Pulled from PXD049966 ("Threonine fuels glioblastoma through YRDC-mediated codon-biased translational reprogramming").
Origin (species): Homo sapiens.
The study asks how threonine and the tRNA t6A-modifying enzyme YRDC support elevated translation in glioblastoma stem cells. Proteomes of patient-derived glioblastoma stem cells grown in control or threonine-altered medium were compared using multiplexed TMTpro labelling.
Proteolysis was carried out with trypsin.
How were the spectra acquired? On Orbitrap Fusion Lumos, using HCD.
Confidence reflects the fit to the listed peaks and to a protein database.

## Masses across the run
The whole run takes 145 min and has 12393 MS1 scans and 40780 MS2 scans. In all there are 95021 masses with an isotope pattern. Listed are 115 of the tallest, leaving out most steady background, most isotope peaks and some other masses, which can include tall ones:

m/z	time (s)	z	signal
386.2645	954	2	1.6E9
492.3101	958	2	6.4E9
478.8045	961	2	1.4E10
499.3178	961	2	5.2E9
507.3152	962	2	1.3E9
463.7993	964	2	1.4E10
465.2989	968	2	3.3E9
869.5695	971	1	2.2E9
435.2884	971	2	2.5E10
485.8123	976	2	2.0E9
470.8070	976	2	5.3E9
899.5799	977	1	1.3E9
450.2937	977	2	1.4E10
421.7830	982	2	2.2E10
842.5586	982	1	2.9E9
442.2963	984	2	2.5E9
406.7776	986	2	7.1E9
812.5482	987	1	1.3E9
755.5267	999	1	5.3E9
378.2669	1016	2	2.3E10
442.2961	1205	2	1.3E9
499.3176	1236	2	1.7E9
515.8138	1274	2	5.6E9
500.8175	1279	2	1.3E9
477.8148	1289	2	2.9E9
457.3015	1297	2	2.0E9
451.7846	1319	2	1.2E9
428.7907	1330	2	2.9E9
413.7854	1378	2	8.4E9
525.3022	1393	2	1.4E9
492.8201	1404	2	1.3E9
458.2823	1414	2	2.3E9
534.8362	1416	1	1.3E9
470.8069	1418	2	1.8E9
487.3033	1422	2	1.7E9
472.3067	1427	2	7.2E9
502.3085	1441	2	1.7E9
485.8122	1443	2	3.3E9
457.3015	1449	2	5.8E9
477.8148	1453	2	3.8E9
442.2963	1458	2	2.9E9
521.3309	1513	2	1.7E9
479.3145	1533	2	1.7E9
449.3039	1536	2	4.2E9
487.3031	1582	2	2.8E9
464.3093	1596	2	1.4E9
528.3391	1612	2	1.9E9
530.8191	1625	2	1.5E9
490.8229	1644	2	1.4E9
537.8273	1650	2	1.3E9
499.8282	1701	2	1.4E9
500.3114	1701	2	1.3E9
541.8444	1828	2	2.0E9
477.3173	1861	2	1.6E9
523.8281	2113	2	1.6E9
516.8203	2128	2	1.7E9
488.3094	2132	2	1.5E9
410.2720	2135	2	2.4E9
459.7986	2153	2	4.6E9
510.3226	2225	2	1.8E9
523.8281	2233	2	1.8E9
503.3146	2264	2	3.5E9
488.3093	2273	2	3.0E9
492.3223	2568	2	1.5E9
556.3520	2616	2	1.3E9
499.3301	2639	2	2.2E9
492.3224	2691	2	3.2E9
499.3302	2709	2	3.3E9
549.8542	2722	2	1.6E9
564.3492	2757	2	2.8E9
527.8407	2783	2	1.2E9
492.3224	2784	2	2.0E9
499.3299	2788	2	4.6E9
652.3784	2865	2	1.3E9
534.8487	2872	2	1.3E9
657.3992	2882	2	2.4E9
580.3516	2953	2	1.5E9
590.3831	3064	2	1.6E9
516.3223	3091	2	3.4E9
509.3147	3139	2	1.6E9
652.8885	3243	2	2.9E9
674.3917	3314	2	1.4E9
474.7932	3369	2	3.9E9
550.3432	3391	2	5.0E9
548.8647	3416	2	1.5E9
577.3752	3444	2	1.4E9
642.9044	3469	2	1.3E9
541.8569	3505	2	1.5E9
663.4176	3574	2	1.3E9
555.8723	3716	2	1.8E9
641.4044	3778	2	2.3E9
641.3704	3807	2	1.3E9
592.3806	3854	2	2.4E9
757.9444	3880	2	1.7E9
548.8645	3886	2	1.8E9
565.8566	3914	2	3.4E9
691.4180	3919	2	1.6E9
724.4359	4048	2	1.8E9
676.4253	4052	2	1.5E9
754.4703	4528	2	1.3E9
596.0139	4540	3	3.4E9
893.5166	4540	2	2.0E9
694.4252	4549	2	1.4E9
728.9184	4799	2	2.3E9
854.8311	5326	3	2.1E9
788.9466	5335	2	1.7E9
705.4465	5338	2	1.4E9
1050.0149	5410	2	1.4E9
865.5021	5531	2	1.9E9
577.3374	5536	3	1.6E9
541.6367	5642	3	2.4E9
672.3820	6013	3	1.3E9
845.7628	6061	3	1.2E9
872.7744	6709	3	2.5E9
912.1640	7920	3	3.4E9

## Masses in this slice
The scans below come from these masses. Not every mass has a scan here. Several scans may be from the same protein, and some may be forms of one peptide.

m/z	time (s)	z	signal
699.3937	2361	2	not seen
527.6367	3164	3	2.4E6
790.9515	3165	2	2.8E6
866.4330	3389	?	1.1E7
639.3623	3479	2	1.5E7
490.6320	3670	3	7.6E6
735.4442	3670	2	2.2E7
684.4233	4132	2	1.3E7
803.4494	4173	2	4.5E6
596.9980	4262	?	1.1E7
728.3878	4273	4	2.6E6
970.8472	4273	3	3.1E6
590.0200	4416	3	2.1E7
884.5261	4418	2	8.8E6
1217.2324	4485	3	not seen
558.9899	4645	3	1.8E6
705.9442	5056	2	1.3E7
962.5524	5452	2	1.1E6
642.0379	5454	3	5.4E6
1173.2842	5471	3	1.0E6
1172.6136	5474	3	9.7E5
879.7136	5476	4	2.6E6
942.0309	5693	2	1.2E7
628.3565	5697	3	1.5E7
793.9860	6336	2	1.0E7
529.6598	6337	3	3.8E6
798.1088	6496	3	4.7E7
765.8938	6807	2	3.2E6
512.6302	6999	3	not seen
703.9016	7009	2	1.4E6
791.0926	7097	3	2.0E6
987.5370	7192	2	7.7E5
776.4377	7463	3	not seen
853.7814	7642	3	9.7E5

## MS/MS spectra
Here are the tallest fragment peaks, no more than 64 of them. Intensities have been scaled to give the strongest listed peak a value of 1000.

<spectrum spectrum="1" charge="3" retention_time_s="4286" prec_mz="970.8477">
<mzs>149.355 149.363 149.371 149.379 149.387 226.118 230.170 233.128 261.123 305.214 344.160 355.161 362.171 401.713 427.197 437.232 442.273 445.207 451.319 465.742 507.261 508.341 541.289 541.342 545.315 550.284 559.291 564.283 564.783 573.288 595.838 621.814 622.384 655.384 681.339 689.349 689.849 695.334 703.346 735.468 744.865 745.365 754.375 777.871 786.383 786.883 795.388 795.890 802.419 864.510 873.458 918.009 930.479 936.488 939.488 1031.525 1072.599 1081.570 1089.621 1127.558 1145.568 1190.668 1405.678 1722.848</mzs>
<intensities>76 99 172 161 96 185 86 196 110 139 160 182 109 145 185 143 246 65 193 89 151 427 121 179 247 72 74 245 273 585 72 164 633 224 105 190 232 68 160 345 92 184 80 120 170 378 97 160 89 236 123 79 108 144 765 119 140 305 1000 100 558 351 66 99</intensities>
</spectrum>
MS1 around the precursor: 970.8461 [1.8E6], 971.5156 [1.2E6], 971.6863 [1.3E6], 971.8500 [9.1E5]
Peaks accounted for: 451.319 -> y1 | 508.341 -> y2 | 622.384 -> y3 | 735.468 -> y4 | 864.510 -> y5 | 1089.621 -> y7 | 545.315 -> y7++ | 1190.668 -> y8 | 595.838 -> y8++ | 442.273 -> b1 | 541.342 -> b2 | 655.384 -> b3 | 802.419 -> b4 | 401.713 -> b4++ | 873.458 -> b5 | 437.232 -> b5++ | 930.479 -> b6 | 465.742 -> b6++ | 1031.525 -> b7 | 1145.568 -> b8 | 573.288 -> b8++ | 621.814 -> b9++ | 1405.678 -> b10 | 703.346 -> b10++ | 1072.599 -> y7-NH3 | 507.261 -> b7-H2O++ | 1081.570 -> b8-CH4SO | 1127.558 -> b8-H2O | 564.283 -> b8-H2O++ | 744.865 -> b11-H2O++ | 795.388 -> b12-H2O++ | 226.118 -> PQ internal | 233.128 -> PY-CO internal | 261.123 -> PY internal | 344.160 -> PYT-H2O internal | 355.161 -> PQE internal | 362.171 -> PYT internal | 305.214 -> intact tag | 564.783 -> b8-H2O++ isotope | 795.890 -> b12-H2O++ isotope
Leading candidate: [+304.2071]-HVNM[+15.9949]AGTNPYTTITPQEINGK[+304.2071] (0.99)

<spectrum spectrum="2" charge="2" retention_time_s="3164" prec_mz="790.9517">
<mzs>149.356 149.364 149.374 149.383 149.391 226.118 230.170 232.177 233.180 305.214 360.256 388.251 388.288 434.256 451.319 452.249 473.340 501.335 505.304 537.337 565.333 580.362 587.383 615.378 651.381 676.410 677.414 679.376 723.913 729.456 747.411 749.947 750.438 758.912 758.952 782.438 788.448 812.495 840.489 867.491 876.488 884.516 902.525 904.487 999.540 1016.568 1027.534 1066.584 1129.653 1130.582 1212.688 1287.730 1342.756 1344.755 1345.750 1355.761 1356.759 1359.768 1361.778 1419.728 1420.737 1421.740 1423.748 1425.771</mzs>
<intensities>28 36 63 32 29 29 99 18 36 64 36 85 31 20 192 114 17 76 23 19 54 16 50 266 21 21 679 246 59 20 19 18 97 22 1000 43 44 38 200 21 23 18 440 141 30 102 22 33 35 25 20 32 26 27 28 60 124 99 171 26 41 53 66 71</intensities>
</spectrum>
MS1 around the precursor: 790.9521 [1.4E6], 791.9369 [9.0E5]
Peaks accounted for: 451.319 -> y1 | 580.362 -> y2 | 677.414 -> y3 | 902.525 -> y5 | 1016.568 -> y6 | 1129.653 -> y7 | 452.249 -> b1 | 565.333 -> b2 | 679.376 -> b3 | 904.487 -> b5 | 1130.582 -> b7 | 788.448 -> y4-NH3 | 884.516 -> y5-H2O | 999.540 -> y6-NH3 | 501.335 -> b2-CH4SO | 615.378 -> b3-CH4SO | 840.489 -> b5-CH4SO | 1066.584 -> b7-CH4SO | 537.337 -> a2 | 651.381 -> a3 | 876.488 -> a5 | 758.952 -> precursor-CH4SO++ | 782.438 -> precursor-NH3++ | 305.214 -> intact tag
Leading candidate: [+304.2071]-M[+15.9949]LNPQPEK[+304.2071] (0.99)

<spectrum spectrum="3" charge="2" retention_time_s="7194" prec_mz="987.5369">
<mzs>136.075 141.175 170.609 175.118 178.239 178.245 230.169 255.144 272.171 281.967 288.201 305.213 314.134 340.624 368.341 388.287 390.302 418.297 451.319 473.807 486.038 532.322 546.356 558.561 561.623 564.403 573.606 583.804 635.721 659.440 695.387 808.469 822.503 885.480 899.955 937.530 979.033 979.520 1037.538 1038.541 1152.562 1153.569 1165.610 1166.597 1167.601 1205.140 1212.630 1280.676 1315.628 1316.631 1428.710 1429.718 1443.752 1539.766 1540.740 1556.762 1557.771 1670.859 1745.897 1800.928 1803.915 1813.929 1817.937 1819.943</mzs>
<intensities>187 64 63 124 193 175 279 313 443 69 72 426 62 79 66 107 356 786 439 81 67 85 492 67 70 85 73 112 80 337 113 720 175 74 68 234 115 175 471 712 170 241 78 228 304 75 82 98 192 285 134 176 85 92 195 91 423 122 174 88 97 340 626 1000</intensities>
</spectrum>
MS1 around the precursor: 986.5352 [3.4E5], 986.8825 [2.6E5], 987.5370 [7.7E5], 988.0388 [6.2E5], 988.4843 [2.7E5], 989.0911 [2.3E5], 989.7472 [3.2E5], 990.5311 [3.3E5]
Peaks accounted for: 175.118 -> y1 | 272.171 -> y2 | 532.322 -> y4 | 695.387 -> y5 | 808.469 -> y6 | 1037.538 -> y8 | 1152.562 -> y9 | 1315.628 -> y10 | 1428.710 -> y11 | 1556.762 -> y12 | 418.297 -> b1 | 546.356 -> b2 | 659.440 -> b3 | 822.503 -> b4 | 937.530 -> b5 | 1166.597 -> b7 | 255.144 -> y2-NH3 | 390.302 -> a1 | 136.075 -> Imm-Y | 305.213 -> intact tag | 1153.569 -> y9 isotope | 1167.601 -> b7 isotope | 1316.631 -> y10 isotope | 1429.718 -> y11 isotope
Leading candidate: [+304.2071]-IQLYDNDIYFIPR (0.99)

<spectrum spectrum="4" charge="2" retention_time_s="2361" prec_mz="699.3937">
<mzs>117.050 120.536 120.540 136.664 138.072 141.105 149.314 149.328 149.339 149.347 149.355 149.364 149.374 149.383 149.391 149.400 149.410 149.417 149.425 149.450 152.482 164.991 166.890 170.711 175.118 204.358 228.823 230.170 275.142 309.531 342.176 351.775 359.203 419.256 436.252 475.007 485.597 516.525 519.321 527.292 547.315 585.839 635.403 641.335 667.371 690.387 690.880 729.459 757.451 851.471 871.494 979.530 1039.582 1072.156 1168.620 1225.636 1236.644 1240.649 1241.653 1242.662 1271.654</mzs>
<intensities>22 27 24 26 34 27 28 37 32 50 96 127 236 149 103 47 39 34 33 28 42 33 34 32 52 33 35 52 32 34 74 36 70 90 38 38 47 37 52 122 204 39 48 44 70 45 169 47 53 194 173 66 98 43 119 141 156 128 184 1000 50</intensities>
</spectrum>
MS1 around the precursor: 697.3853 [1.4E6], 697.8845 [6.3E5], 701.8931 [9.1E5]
Peaks accounted for: 175.118 -> y1 | 359.203 -> y3 | 527.292 -> y5 | 641.335 -> y6 | 851.471 -> y8 | 979.530 -> y9 | 419.256 -> b1 | 547.315 -> b2 | 757.451 -> b4 | 871.494 -> b5 | 1039.582 -> b7 | 342.176 -> y3-NH3 | 519.321 -> a2 | 729.459 -> a4 | 690.387 -> precursor-H2O++ | 690.880 -> precursor-NH3++
Leading candidate: [+304.2071]-NQPLNPAPSR (0.99)

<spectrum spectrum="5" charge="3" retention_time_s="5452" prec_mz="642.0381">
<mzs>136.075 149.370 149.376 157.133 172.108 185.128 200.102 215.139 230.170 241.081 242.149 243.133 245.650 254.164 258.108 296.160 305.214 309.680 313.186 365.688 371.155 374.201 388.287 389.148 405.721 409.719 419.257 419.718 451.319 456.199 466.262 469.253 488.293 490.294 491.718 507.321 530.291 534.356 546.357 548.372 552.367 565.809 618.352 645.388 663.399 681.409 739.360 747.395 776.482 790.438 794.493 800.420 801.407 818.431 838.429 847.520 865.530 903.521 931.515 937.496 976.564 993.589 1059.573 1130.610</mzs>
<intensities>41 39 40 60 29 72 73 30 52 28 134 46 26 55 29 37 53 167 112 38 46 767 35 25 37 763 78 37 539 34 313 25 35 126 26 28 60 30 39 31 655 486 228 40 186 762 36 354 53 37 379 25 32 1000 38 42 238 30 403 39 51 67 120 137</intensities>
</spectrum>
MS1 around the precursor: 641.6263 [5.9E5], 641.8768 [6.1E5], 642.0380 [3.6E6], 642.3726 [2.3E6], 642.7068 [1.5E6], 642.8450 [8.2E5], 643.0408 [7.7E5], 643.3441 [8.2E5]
Peaks accounted for: 451.319 -> y1 | 552.367 -> y2 | 681.409 -> y3 | 794.493 -> y4 | 865.530 -> y5 | 993.589 -> y6 | 419.257 -> b1 | 490.294 -> b2 | 618.352 -> b3 | 747.395 -> b4 | 818.431 -> b5 | 931.515 -> b6 | 1059.573 -> b7 | 1130.610 -> b8 | 534.356 -> y2-H2O | 663.399 -> y3-H2O | 776.482 -> y4-H2O | 847.520 -> y5-H2O | 976.564 -> y6-NH3 | 488.293 -> y6-H2O++ | 800.420 -> b5-H2O | 801.407 -> b5-NH3 | 790.438 -> a5 | 903.521 -> a6 | 157.133 -> AL-CO internal | 172.108 -> AQ-CO internal | 185.128 -> AL internal | 200.102 -> AQ internal | 215.139 -> IE-CO internal | 242.149 -> LQ internal | 243.133 -> IE internal | 258.108 -> QE internal | 313.186 -> ALQ internal | 305.214 -> intact tag
Leading candidate: [+304.2071]-NAQEALQAIETK[+304.2071] (0.99)

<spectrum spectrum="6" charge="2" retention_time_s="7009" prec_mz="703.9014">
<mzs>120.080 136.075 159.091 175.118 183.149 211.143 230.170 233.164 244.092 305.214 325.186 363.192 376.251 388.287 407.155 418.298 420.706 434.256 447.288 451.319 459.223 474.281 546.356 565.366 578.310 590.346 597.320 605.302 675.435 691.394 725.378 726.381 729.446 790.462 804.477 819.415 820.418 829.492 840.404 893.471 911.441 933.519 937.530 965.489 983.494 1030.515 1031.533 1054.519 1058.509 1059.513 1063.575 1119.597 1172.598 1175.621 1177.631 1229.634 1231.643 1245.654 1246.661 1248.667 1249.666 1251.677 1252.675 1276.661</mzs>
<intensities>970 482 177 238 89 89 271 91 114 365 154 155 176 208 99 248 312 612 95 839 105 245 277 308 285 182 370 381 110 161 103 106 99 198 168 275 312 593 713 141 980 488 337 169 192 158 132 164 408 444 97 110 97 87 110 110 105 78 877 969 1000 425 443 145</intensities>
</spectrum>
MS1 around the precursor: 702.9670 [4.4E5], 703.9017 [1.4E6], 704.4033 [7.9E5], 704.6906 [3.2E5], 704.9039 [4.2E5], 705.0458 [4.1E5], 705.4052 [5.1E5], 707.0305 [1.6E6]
Peaks accounted for: 175.118 -> y1 | 474.281 -> y3 | 829.492 -> y6 | 376.251 -> b1 | 578.310 -> b3 | 691.394 -> b4 | 804.477 -> b5 | 933.519 -> b6 | 1119.597 -> b7 | 159.091 -> Imm-W | 305.214 -> intact tag
Leading candidate: [+304.2071]-ASDLLEWIR (0.85)

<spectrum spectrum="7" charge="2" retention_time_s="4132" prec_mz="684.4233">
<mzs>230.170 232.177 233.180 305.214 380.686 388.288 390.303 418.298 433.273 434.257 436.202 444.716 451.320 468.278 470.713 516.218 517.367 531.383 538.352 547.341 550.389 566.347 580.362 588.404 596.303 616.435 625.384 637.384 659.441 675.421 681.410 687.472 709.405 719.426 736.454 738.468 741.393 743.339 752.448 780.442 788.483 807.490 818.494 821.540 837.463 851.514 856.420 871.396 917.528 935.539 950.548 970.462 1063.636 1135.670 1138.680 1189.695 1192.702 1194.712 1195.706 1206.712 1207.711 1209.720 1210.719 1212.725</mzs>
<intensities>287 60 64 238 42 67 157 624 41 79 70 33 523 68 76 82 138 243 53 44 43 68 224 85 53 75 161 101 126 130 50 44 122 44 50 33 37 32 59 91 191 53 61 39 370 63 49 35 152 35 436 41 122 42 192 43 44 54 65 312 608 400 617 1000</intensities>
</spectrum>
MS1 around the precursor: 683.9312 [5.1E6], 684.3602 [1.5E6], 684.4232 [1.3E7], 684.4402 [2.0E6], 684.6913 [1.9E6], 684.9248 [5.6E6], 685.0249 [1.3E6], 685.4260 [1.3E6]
Peaks accounted for: 451.320 -> y1 | 580.362 -> y2 | 709.405 -> y3 | 780.442 -> y4 | 837.463 -> y5 | 950.548 -> y6 | 418.298 -> b1 | 531.383 -> b2 | 588.404 -> b3 | 659.441 -> b4 | 788.483 -> b5 | 917.528 -> b6 | 390.303 -> a1 | 675.421 -> precursor-H2O++ | 305.214 -> intact tag
Leading candidate: [+304.2071]-LLGAEEK[+304.2071] (0.85) or [+304.2071]-LIGAEEK[+304.2071] (0.15)
I/L variants: identical fragment masses.

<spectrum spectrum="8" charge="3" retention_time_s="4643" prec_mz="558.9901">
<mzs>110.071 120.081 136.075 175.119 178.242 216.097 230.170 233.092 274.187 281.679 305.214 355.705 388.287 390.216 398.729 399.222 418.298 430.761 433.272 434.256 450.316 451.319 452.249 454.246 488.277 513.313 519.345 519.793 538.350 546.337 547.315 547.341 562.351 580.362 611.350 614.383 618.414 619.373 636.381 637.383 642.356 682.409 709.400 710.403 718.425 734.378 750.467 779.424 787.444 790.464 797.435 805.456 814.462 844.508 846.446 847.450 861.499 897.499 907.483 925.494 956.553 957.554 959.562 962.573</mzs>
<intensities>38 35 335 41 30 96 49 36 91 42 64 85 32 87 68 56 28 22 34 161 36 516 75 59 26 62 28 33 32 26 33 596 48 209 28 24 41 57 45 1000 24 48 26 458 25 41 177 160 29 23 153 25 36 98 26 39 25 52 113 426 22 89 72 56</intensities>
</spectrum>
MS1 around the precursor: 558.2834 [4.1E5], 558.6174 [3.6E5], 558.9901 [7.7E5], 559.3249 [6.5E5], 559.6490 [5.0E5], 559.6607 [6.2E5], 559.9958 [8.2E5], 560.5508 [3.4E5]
Peaks accounted for: 451.319 -> y1 | 580.362 -> y2 | 637.383 -> y3 | 750.467 -> y4 | 434.256 -> b1 | 547.341 -> b2 | 710.403 -> b3 | 797.435 -> b4 | 925.494 -> b5 | 562.351 -> y2-H2O | 281.679 -> y2-H2O++ | 619.373 -> y3-H2O | 861.499 -> y5-NH3 | 430.761 -> y5-H2O++ | 779.424 -> b4-H2O | 907.483 -> b5-H2O | 519.345 -> a2 | 682.409 -> a3 | 897.499 -> a5 | 216.097 -> SQ internal | 136.075 -> Imm-Y | 305.214 -> intact tag
Leading candidate: [+304.2071]-ELYSQLGEK[+304.2071] (0.99)

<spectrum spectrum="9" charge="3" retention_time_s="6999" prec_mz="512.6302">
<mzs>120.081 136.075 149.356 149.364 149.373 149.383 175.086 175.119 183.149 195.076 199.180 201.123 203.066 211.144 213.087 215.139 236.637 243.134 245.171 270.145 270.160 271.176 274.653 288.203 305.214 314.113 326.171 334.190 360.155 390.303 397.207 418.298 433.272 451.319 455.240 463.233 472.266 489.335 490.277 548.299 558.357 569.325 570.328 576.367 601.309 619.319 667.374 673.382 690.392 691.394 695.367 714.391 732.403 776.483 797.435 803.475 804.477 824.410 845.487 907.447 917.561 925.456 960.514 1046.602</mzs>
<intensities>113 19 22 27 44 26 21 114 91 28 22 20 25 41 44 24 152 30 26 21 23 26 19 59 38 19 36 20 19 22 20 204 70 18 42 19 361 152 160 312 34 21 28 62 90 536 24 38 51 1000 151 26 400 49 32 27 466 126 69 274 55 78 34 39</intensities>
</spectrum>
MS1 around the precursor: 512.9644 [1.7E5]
Peaks accounted for: 175.119 -> y1 | 288.203 -> y2 | 490.277 -> y3 | 619.319 -> y4 | 732.403 -> y5 | 845.487 -> y6 | 960.514 -> y7 | 418.298 -> b1 | 489.335 -> b2 | 576.367 -> b3 | 691.394 -> b4 | 804.477 -> b5 | 917.561 -> b6 | 1046.602 -> b7 | 271.176 -> y2-NH3 | 472.266 -> y3-H2O | 601.309 -> y4-H2O | 714.391 -> y5-H2O | 558.357 -> b3-H2O | 673.382 -> b4-H2O | 390.303 -> a1 | 776.483 -> a5 | 203.066 -> SD internal | 215.139 -> LE-CO internal | 243.134 -> LE internal | 305.214 -> intact tag
Leading candidate: [+304.2071]-LASDLLEW[+15.9949]IR (0.90)

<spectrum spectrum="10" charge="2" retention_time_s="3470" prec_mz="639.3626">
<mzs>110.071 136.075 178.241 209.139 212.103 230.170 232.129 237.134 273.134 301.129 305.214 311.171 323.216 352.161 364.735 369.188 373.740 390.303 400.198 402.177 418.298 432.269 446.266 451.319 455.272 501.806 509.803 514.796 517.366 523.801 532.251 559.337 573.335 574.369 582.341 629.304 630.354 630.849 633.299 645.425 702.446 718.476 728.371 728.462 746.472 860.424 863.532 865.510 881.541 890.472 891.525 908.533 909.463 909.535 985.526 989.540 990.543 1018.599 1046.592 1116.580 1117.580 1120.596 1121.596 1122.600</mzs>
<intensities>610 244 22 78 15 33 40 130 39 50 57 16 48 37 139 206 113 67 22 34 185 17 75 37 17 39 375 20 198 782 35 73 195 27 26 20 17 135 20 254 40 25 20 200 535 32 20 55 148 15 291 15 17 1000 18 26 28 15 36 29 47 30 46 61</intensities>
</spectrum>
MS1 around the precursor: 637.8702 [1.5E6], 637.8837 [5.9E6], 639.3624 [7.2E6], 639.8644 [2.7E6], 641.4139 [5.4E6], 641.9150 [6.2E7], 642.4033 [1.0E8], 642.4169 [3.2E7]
Peaks accounted for: 232.129 -> y2 | 369.188 -> y3 | 532.251 -> y4 | 633.299 -> y5 | 860.424 -> y7 | 418.298 -> b1 | 517.366 -> b2 | 645.425 -> b3 | 746.472 -> b4 | 909.535 -> b5 | 1046.592 -> b6 | 523.801 -> b6++ | 573.335 -> b7++ | 352.161 -> y3-NH3 | 728.462 -> b4-H2O | 891.525 -> b5-H2O | 514.796 -> b6-H2O++ | 390.303 -> a1 | 718.476 -> a4 | 881.541 -> a5 | 1018.599 -> a6 | 630.354 -> precursor-H2O++ | 630.849 -> precursor-NH3++ | 209.139 -> HV-CO internal | 237.134 -> HV internal | 273.134 -> YH-CO internal | 301.129 -> YH internal | 400.198 -> YHV internal | 402.177 -> TYH internal | 110.071 -> Imm-H | 136.075 -> Imm-Y | 305.214 -> intact tag
Leading candidate: [+304.2071]-IVQTYHVN (0.99)

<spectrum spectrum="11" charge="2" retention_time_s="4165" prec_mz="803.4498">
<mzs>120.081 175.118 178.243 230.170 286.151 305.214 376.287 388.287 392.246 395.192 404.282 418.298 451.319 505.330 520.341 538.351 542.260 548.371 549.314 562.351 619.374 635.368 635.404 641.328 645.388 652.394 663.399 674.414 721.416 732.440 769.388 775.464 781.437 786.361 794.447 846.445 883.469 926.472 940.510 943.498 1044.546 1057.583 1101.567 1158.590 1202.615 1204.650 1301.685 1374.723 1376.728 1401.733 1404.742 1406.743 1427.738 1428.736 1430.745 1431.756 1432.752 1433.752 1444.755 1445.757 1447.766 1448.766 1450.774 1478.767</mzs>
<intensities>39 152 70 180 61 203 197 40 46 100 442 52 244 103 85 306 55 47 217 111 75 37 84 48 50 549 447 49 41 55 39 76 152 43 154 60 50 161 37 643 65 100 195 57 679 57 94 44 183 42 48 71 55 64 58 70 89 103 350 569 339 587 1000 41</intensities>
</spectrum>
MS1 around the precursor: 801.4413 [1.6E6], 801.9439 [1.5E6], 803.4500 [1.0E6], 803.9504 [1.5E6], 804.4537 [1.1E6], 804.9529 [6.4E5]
Peaks accounted for: 175.118 -> y1 | 549.314 -> y4 | 846.445 -> y7 | 943.498 -> y8 | 1044.546 -> y9 | 1101.567 -> y10 | 1202.615 -> y11 | 404.282 -> b1 | 505.330 -> b2 | 562.351 -> b3 | 663.399 -> b4 | 1057.583 -> b8 | 1204.650 -> b9 | 286.151 -> y2-NH3 | 926.472 -> y8-NH3 | 645.388 -> b4-H2O | 376.287 -> a1 | 635.404 -> a4 | 794.447 -> precursor-H2O++ | 395.192 -> PPAE internal | 542.260 -> PPAEF internal | 641.328 -> PPAEFV internal | 120.081 -> Imm-F | 305.214 -> intact tag
Leading candidate: [+304.2071]-VTGTPPAEFVQR (0.99)

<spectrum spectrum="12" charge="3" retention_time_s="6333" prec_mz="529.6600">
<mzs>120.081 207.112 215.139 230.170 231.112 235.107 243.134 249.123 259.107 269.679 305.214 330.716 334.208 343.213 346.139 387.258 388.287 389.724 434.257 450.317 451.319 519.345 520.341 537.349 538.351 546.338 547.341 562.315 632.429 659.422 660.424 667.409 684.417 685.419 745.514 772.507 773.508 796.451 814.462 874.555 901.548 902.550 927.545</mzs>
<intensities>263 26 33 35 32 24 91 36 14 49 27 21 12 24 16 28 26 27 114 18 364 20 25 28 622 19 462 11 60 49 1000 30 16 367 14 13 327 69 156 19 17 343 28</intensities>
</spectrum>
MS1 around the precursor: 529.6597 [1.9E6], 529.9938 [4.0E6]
Peaks accounted for: 451.319 -> y1 | 538.351 -> y2 | 269.679 -> y2++ | 685.419 -> y3 | 343.213 -> y3++ | 814.462 -> y4 | 927.545 -> y5 | 434.257 -> b1 | 547.341 -> b2 | 660.424 -> b3 | 773.508 -> b4 | 902.550 -> b5 | 520.341 -> y2-H2O | 667.409 -> y3-H2O | 334.208 -> y3-H2O++ | 796.451 -> y4-H2O | 519.345 -> a2 | 632.429 -> a3 | 745.514 -> a4 | 874.555 -> a5 | 207.112 -> FS-CO internal | 215.139 -> IE-CO internal | 235.107 -> FS internal | 243.134 -> IE internal | 120.081 -> Imm-F | 305.214 -> intact tag
Leading candidate: [+304.2071]-ELIIEFSK[+304.2071] (0.99)

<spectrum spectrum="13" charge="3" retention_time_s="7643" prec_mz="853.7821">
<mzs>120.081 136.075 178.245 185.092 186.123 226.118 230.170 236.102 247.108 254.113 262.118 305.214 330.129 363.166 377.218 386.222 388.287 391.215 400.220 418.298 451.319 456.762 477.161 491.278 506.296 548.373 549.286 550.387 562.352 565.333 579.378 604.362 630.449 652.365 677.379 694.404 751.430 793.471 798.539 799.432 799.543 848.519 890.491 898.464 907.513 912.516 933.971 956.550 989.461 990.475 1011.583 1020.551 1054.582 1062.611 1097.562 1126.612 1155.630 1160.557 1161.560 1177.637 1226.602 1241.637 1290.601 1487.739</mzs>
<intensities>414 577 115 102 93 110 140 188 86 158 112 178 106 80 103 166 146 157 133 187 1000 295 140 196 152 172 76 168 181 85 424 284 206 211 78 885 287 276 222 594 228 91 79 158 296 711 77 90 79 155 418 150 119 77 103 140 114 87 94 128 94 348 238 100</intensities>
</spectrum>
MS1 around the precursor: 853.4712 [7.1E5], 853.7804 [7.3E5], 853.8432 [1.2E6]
Peaks accounted for: 451.319 -> y1 | 579.378 -> y2 | 694.404 -> y3 | 793.471 -> y4 | 907.513 -> y5 | 1054.582 -> y6 | 1155.630 -> y7 | 418.298 -> b1 | 565.333 -> b2 | 652.365 -> b3 | 799.432 -> b4 | 912.516 -> b5 | 1011.583 -> b6 | 1126.612 -> b7 | 1241.637 -> b8 | 562.352 -> y2-NH3 | 677.379 -> y3-NH3 | 890.491 -> y5-NH3 | 848.519 -> b5-CH4SO | 1062.611 -> b7-CH4SO | 1177.637 -> b8-CH4SO | 1487.739 -> b10-H2O | 262.118 -> FN internal | 330.129 -> VDD internal | 363.166 -> TFN internal | 120.081 -> Imm-F | 136.075 -> Imm-Y | 305.214 -> intact tag
Leading candidate: [+304.2071]-LM[+15.9949]SFLVDDYTFNVDQK[+304.2071] (0.99)

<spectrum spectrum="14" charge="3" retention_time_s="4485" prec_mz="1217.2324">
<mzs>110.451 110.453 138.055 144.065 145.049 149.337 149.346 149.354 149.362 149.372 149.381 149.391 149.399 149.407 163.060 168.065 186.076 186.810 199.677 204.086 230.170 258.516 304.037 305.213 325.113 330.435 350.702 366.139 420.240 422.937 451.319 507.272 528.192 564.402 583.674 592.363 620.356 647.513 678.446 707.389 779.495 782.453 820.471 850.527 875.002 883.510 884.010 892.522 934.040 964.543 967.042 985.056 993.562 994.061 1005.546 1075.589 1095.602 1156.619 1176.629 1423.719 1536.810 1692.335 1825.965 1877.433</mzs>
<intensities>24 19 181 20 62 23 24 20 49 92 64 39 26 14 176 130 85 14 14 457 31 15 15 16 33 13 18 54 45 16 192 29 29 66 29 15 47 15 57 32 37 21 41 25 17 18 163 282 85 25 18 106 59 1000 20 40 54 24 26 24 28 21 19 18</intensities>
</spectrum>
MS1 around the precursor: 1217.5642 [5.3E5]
Peaks accounted for: 451.319 -> y1 | 564.402 -> y2 | 678.446 -> y3 | 779.495 -> y4 | 850.527 -> y5 | 420.240 -> b1 | 507.272 -> b2 | 620.356 -> b3 | 707.389 -> b4 | 820.471 -> b5 | 1005.546 -> b7 | 592.363 -> a3 | 138.055 -> ox HexNAc fragment | 144.065 -> ox HexNAc fragment | 168.065 -> ox HexNAc-2H2O | 186.076 -> ox HexNAc-H2O | 204.086 -> ox HexNAc | 366.139 -> ox HexHexNAc | 528.192 -> ox Hex2HexNAc | 892.522 -> Y0++ | 994.061 -> Y1++ | 1095.602 -> Y2++ | 1176.629 -> Y3++ | 305.213 -> intact tag
Leading candidate: [+304.2071]-DSLSIN[+1864.6342]ATNIK[+304.2071] at M+1 (0.90)

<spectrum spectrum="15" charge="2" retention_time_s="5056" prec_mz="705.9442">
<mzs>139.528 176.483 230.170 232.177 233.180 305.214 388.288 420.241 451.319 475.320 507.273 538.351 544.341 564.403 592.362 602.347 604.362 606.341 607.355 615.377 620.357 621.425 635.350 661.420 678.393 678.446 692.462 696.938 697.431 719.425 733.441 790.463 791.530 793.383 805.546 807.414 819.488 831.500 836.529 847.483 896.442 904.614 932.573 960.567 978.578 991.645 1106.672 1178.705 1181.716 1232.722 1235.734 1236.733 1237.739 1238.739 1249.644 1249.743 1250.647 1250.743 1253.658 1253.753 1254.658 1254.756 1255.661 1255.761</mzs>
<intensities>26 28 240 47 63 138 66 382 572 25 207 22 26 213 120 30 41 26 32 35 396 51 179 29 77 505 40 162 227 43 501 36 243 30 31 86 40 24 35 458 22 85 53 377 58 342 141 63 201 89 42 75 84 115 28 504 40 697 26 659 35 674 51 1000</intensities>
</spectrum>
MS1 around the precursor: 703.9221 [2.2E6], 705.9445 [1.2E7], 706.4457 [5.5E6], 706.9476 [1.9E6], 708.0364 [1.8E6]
Peaks accounted for: 451.319 -> y1 | 564.403 -> y2 | 678.446 -> y3 | 791.530 -> y4 | 904.614 -> y5 | 991.645 -> y6 | 420.241 -> b1 | 507.273 -> b2 | 620.357 -> b3 | 733.441 -> b4 | 847.483 -> b5 | 960.567 -> b6 | 661.420 -> y3-NH3 | 602.347 -> b3-H2O | 592.362 -> a3 | 819.488 -> a5 | 932.573 -> a6 | 696.938 -> precursor-H2O++ | 697.431 -> precursor-NH3++ | 305.214 -> intact tag
Leading candidate: [+304.2071]-DSLINLK[+304.2071] (0.85)

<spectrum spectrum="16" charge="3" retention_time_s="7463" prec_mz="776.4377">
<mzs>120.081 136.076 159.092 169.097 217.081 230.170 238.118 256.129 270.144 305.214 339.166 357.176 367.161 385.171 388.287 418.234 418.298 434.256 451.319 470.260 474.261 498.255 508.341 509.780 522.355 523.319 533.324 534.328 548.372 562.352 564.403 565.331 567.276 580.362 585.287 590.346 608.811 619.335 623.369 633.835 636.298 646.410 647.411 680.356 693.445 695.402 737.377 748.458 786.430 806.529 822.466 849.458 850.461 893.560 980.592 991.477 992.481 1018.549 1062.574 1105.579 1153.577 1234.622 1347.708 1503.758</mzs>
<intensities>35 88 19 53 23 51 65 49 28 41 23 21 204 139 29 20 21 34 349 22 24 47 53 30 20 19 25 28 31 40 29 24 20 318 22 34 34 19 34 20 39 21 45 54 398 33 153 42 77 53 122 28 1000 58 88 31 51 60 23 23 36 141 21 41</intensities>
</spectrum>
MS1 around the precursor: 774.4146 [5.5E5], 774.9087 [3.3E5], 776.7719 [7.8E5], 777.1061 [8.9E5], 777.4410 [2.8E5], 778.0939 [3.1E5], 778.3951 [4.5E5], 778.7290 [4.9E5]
Peaks accounted for: 451.319 -> y1 | 580.362 -> y2 | 693.445 -> y3 | 806.529 -> y4 | 893.560 -> y5 | 980.592 -> y6 | 565.331 -> b2 | 680.356 -> b3 | 737.377 -> b4 | 850.461 -> b5 | 1018.549 -> b7 | 1105.579 -> b8 | 1234.622 -> b9 | 1347.708 -> b10 | 562.352 -> y2-H2O | 1503.758 -> b12-H2O | 822.466 -> a5 | 169.097 -> PA internal | 217.081 -> SE internal | 238.118 -> PAS-H2O internal | 256.129 -> PAS internal | 385.171 -> PASE internal | 498.255 -> PASEI internal | 585.287 -> PASEIS internal | 136.076 -> Imm-Y | 305.214 -> intact tag
Leading candidate: [+304.2071]-PYDGIPASEISSILEK[+304.2071] (0.99)

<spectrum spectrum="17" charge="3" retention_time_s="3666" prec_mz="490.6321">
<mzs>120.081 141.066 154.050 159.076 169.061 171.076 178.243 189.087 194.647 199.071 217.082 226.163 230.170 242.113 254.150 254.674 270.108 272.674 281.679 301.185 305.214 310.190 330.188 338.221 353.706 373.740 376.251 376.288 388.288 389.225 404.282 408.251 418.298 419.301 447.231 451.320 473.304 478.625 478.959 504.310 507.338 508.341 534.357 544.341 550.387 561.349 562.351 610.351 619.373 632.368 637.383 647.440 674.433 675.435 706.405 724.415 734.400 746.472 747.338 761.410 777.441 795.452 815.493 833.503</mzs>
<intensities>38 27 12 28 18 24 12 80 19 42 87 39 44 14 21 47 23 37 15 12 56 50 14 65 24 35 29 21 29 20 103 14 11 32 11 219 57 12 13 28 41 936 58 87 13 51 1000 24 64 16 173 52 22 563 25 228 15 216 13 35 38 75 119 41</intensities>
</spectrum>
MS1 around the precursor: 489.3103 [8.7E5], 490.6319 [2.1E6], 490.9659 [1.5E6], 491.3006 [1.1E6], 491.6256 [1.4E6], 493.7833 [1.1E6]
Peaks accounted for: 451.320 -> y1 | 226.163 -> y1++ | 508.341 -> y2 | 254.674 -> y2++ | 637.383 -> y3 | 724.415 -> y4 | 795.452 -> y5 | 404.282 -> b1 | 562.351 -> b3 | 675.435 -> b4 | 746.472 -> b5 | 833.503 -> b6 | 619.373 -> y3-H2O | 310.190 -> y3-H2O++ | 706.405 -> y4-H2O | 353.706 -> y4-H2O++ | 777.441 -> y5-H2O | 389.225 -> y5-H2O++ | 473.304 -> b2-H2O | 544.341 -> b3-H2O | 815.493 -> b6-H2O | 376.288 -> a1 | 534.357 -> a3 | 647.440 -> a4 | 141.066 -> SA-H2O internal | 159.076 -> SA internal | 189.087 -> SE-CO internal | 199.071 -> SE-H2O internal | 217.082 -> SE internal | 305.214 -> intact tag
Leading candidate: [+304.2071]-VSAIASEGK[+304.2071] (0.99)

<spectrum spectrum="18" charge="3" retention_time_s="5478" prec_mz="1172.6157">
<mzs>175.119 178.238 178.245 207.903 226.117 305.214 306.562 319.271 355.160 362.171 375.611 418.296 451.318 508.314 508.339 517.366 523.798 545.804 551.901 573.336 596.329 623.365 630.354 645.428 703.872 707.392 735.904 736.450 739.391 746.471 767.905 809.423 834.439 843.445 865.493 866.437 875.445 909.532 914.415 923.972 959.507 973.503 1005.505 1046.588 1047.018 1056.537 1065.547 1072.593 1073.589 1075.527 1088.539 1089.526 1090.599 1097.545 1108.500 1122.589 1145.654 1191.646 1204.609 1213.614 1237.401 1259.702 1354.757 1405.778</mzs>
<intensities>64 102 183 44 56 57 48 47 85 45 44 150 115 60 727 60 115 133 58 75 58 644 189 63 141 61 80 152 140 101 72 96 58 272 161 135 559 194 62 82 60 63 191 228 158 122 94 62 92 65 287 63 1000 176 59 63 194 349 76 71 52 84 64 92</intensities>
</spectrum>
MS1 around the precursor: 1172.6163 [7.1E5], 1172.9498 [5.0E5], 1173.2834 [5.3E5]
Relative to scan 10, the neutral mass is about 2238.11 Da heavier. The peaks in common include scan 10's b1, b2, b3, b4, b5, b6, b6++ and b7++.
Peaks accounted for: 451.318 -> y1 | 508.339 -> y2 | 623.365 -> y3 | 736.450 -> y4 | 865.493 -> y5 | 1090.599 -> y7 | 545.804 -> y7++ | 1191.646 -> y8 | 596.329 -> y8++ | 1405.778 -> y10 | 418.296 -> b1 | 517.366 -> b2 | 645.428 -> b3 | 746.471 -> b4 | 909.532 -> b5 | 1046.588 -> b6 | 523.798 -> b6++ | 1145.654 -> b7 | 573.336 -> b7++ | 1259.702 -> b8 | 630.354 -> b8++ | 703.872 -> b9++ | 739.391 -> b10++ | 767.905 -> b11++ | 875.445 -> b13++ | 923.972 -> b14++ | 1005.505 -> b15++ | 1213.614 -> b19++ | 1072.593 -> y7-H2O | 809.423 -> b12-H2O++ | 866.437 -> b13-H2O++ | 1047.018 -> b16-H2O++ | 1097.545 -> b17-H2O++ | 1204.609 -> b19-H2O++ | 226.117 -> PQ internal | 355.160 -> PQE internal | 362.171 -> PYT internal | 305.214 -> intact tag
Leading candidate: [+304.2071]-IVQTYHVNM[+15.9949]AGTNPYTTITPQEIN[+0.9840]GK[+304.2071] (0.99)

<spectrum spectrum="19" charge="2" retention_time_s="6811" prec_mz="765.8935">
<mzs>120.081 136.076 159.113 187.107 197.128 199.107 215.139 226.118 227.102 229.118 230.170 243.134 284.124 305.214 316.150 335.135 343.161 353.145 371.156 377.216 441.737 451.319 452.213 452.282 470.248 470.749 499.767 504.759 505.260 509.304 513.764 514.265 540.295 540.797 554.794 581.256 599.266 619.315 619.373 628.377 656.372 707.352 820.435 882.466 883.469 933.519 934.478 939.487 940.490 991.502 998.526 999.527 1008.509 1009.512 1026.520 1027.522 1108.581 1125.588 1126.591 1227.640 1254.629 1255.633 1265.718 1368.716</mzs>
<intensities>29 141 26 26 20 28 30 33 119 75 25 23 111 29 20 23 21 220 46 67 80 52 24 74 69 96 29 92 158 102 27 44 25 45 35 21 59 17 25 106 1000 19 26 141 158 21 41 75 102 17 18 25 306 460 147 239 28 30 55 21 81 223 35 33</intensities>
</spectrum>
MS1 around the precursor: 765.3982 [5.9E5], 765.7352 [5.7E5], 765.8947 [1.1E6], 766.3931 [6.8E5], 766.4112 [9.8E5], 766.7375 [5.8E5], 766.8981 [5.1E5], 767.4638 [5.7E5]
Peaks accounted for: nothing assigned
Leading candidate: no peptide assigned

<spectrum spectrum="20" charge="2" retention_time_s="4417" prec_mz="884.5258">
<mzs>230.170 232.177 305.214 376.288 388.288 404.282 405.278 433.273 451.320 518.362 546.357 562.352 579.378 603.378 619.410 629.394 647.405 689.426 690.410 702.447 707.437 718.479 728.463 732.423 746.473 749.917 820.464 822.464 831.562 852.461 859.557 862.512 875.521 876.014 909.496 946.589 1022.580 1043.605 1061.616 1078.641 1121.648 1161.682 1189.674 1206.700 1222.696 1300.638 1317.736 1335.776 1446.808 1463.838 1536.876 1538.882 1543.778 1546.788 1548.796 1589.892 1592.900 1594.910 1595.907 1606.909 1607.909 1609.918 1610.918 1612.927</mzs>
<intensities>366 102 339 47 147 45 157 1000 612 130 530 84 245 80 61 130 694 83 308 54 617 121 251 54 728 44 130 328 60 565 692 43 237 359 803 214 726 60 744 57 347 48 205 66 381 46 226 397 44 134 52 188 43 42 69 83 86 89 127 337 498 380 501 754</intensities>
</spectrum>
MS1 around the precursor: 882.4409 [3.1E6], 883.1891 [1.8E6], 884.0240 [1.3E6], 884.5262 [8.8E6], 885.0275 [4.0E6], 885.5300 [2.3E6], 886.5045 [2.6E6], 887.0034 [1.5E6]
Peaks accounted for: 451.320 -> y1 | 579.378 -> y2 | 707.437 -> y3 | 822.464 -> y4 | 909.496 -> y5 | 1022.580 -> y6 | 1121.648 -> y7 | 1222.696 -> y8 | 1335.776 -> y9 | 433.273 -> b1 | 546.357 -> b2 | 647.405 -> b3 | 746.473 -> b4 | 859.557 -> b5 | 946.589 -> b6 | 1061.616 -> b7 | 1189.674 -> b8 | 1317.736 -> b9 | 562.352 -> y2-NH3 | 689.426 -> y3-H2O | 690.410 -> y3-NH3 | 629.394 -> b3-H2O | 728.463 -> b4-H2O | 1043.605 -> b7-H2O | 405.278 -> a1 | 518.362 -> a2 | 619.410 -> a3 | 718.479 -> a4 | 831.562 -> a5 | 1161.682 -> a8 | 875.521 -> precursor-H2O++ | 876.014 -> precursor-NH3++ | 305.214 -> intact tag
Leading candidate: [+304.2071]-QLTVLSDQQK[+304.2071] (0.99)

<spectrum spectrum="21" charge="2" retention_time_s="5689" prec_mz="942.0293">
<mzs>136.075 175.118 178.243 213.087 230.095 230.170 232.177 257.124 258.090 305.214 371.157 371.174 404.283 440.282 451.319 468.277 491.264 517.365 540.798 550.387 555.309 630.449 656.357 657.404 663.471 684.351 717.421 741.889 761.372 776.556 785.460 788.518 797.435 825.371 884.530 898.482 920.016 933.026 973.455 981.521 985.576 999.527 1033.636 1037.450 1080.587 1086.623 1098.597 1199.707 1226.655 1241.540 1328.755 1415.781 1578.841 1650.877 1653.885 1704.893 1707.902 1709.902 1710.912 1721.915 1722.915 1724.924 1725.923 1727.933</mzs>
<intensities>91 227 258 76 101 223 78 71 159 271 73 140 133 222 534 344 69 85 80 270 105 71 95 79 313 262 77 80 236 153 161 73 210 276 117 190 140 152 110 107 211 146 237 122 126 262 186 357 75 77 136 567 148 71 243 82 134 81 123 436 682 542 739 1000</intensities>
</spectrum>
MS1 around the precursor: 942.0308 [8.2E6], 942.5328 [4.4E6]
Peaks accounted for: 175.118 -> y1 | 657.404 -> y5 | 785.460 -> y6 | 884.530 -> y7 | 985.576 -> y8 | 1086.623 -> y9 | 1199.707 -> y10 | 1328.755 -> y11 | 1415.781 -> y12 | 468.277 -> b1 | 555.309 -> b2 | 684.351 -> b3 | 797.435 -> b4 | 898.482 -> b5 | 999.527 -> b6 | 1098.597 -> b7 | 1226.655 -> b8 | 981.521 -> b6-H2O | 1080.587 -> b7-H2O | 1578.841 -> b11-NH3 | 440.282 -> a1 | 656.357 -> a3 | 933.026 -> precursor-H2O++ | 136.075 -> Imm-Y | 305.214 -> intact tag
Leading candidate: [+304.2071]-YSELTTVQQQLIR (0.99)

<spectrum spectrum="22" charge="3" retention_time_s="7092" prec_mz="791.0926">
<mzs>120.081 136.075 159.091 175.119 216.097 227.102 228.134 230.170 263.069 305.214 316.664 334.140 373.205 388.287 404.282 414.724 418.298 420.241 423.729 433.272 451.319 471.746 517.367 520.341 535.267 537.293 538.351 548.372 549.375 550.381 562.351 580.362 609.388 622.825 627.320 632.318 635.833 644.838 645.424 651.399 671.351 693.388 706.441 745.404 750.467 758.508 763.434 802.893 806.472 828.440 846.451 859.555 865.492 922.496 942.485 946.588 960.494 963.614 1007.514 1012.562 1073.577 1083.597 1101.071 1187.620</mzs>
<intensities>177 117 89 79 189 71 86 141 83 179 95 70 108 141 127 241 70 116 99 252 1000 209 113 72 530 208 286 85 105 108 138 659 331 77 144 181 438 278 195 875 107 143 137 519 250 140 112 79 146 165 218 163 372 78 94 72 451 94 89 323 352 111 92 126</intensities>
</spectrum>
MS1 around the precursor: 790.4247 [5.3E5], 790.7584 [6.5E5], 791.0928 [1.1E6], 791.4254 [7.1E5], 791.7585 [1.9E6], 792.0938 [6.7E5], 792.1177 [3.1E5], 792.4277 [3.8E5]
Peaks accounted for: 451.319 -> y1 | 580.362 -> y2 | 651.399 -> y3 | 750.467 -> y4 | 865.492 -> y5 | 1012.562 -> y6 | 1083.597 -> y7 | 420.241 -> b1 | 535.267 -> b2 | 632.318 -> b3 | 745.404 -> b4 | 846.451 -> b5 | 960.494 -> b6 | 1073.577 -> b7 | 1187.620 -> b8 | 562.351 -> y2-H2O | 828.440 -> b5-H2O | 942.485 -> b6-H2O | 216.097 -> TN internal | 228.134 -> NL internal | 334.140 -> AFD internal | 120.081 -> Imm-F | 305.214 -> intact tag
Leading candidate: [+304.2071]-DDPLTNLNTAFDVAEK[+304.2071] (0.99)

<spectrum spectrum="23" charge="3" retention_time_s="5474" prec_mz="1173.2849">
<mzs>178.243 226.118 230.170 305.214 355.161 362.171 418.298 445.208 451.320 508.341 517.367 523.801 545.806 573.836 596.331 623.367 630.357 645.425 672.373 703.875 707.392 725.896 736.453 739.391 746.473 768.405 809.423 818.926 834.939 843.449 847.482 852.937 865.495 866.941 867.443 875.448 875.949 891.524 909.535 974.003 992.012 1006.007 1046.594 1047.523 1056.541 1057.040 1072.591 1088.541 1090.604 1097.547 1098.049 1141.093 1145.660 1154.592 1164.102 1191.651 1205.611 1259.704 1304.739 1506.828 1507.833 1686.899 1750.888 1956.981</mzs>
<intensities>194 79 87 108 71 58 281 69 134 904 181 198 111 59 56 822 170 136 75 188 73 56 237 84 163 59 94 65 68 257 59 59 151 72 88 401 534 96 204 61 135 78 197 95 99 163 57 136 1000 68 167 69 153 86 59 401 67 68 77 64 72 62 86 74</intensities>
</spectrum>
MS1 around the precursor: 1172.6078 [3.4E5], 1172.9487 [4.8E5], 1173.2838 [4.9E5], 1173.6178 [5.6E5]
Peaks accounted for: 451.320 -> y1 | 508.341 -> y2 | 623.367 -> y3 | 736.453 -> y4 | 865.495 -> y5 | 1090.604 -> y7 | 545.806 -> y7++ | 1191.651 -> y8 | 596.331 -> y8++ | 1304.739 -> y9 | 1506.828 -> y11 | 418.298 -> b1 | 517.367 -> b2 | 645.425 -> b3 | 746.473 -> b4 | 909.535 -> b5 | 1046.594 -> b6 | 523.801 -> b6++ | 1145.660 -> b7 | 1259.704 -> b8 | 630.357 -> b8++ | 703.875 -> b9++ | 739.391 -> b10++ | 875.448 -> b13++ | 847.482 -> y5-H2O | 1072.591 -> y7-H2O | 891.524 -> b5-H2O | 809.423 -> b12-H2O++ | 866.941 -> b13-NH3++ | 1047.523 -> b16-NH3++ | 1097.547 -> b17-H2O++ | 1098.049 -> b17-NH3++ | 1154.592 -> b18-NH3++ | 226.118 -> PQ internal | 355.161 -> PQE internal | 362.171 -> PYT internal | 305.214 -> intact tag | 867.443 -> b13-NH3++ isotope | 875.949 -> b13++ isotope | 1507.833 -> y11 isotope
Leading candidate: [+304.2071]-IVQTYHVNM[+15.9949]AGTNPYTTITPQEIN[+0.9840]GK[+304.2071] at M+2 (0.90)

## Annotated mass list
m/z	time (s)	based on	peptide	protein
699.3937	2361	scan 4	[+304.2071]-NQPLNPAPSR	EGFR
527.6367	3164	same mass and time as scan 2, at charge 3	[+304.2071]-M[+15.9949]LNPQPEK[+304.2071]	XPOT
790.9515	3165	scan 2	[+304.2071]-M[+15.9949]LNPQPEK[+304.2071]	XPOT
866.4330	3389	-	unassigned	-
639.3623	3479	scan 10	[+304.2071]-IVQTYHVN	ACTN1
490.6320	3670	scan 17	[+304.2071]-VSAIASEGK[+304.2071]	NELFB
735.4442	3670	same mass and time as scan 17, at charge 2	[+304.2071]-VSAIASEGK[+304.2071]	NELFB
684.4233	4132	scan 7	[+304.2071]-LLGAEEK[+304.2071]	EGFR (or a close relative)
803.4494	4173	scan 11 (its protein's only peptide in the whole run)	[+304.2071]-VTGTPPAEFVQR	MAPK12 (rests on one peptide)
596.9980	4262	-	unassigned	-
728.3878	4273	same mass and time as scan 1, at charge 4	[+304.2071]-HVNM[+15.9949]AGTNPYTTITPQEINGK[+304.2071]	ACTN1
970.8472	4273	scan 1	[+304.2071]-HVNM[+15.9949]AGTNPYTTITPQEINGK[+304.2071]	ACTN1
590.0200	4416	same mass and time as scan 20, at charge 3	[+304.2071]-QLTVLSDQQK[+304.2071]	XPOT
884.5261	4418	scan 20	[+304.2071]-QLTVLSDQQK[+304.2071]	XPOT
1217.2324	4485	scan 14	[+304.2071]-DSLSIN[+1864.6342]ATNIK[+304.2071] at M+1	EGFR
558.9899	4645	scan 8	[+304.2071]-ELYSQLGEK[+304.2071]	NELFB
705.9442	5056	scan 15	[+304.2071]-DSLINLK[+304.2071]	-
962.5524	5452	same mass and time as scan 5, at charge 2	[+304.2071]-NAQEALQAIETK[+304.2071]	XPOT
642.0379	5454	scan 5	[+304.2071]-NAQEALQAIETK[+304.2071]	XPOT
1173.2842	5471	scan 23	[+304.2071]-IVQTYHVNM[+15.9949]AGTNPYTTITPQEIN[+0.9840]GK[+304.2071] at M+2	ACTN1
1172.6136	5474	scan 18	[+304.2071]-IVQTYHVNM[+15.9949]AGTNPYTTITPQEIN[+0.9840]GK[+304.2071]	ACTN1
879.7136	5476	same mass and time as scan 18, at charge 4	[+304.2071]-IVQTYHVNM[+15.9949]AGTNPYTTITPQEIN[+0.9840]GK[+304.2071]	ACTN1
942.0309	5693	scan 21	[+304.2071]-YSELTTVQQQLIR	XPOT
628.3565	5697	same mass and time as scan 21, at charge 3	[+304.2071]-YSELTTVQQQLIR	XPOT
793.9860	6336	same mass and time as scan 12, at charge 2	[+304.2071]-ELIIEFSK[+304.2071]	EGFR
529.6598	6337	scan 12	[+304.2071]-ELIIEFSK[+304.2071]	EGFR
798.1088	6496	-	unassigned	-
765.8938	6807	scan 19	unassigned	-
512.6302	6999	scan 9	[+304.2071]-LASDLLEW[+15.9949]IR	ACTN1 (or a close relative)
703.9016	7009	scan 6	[+304.2071]-ASDLLEWIR	ACTN1 (or a close relative)
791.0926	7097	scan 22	[+304.2071]-DDPLTNLNTAFDVAEK[+304.2071]	ACTN1
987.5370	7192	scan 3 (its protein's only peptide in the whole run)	[+304.2071]-IQLYDNDIYFIPR	RSBN1L (rests on one peptide)
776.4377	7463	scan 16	[+304.2071]-PYDGIPASEISSILEK[+304.2071]	EGFR
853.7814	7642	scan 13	[+304.2071]-LM[+15.9949]SFLVDDYTFNVDQK[+304.2071]	NELFB

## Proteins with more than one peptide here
- Scans 1, 6, 9, 10, 18, 22 and 23: 6 peptides of Alpha-actinin-1 (ACTN1, P12814). These scans cover residues 199-214, 282-291 and 578-603 of its 892 residues. 2 of the peptides could also come from a close relative.
- Scans 2, 5, 20 and 21: 4 peptides of Exportin-T (XPOT, O43592). These scans cover residues 68-80, 91-98, 317-328 and 360-369 of its 962 residues.
- Scans 4, 7, 12, 14 and 16: 5 peptides of Epidermal growth factor receptor (EGFR, P00533). These scans cover residues 347-357, 861-867, 914-929, 963-970 and 1112-1121 of its 1210 residues. 1 of the peptides could also come from a close relative.
- Scans 8, 13 and 17: 3 peptides of Negative elongation factor B (NELFB, Q8WX92). These scans cover residues 77-85, 377-392 and 539-547 of its 580 residues.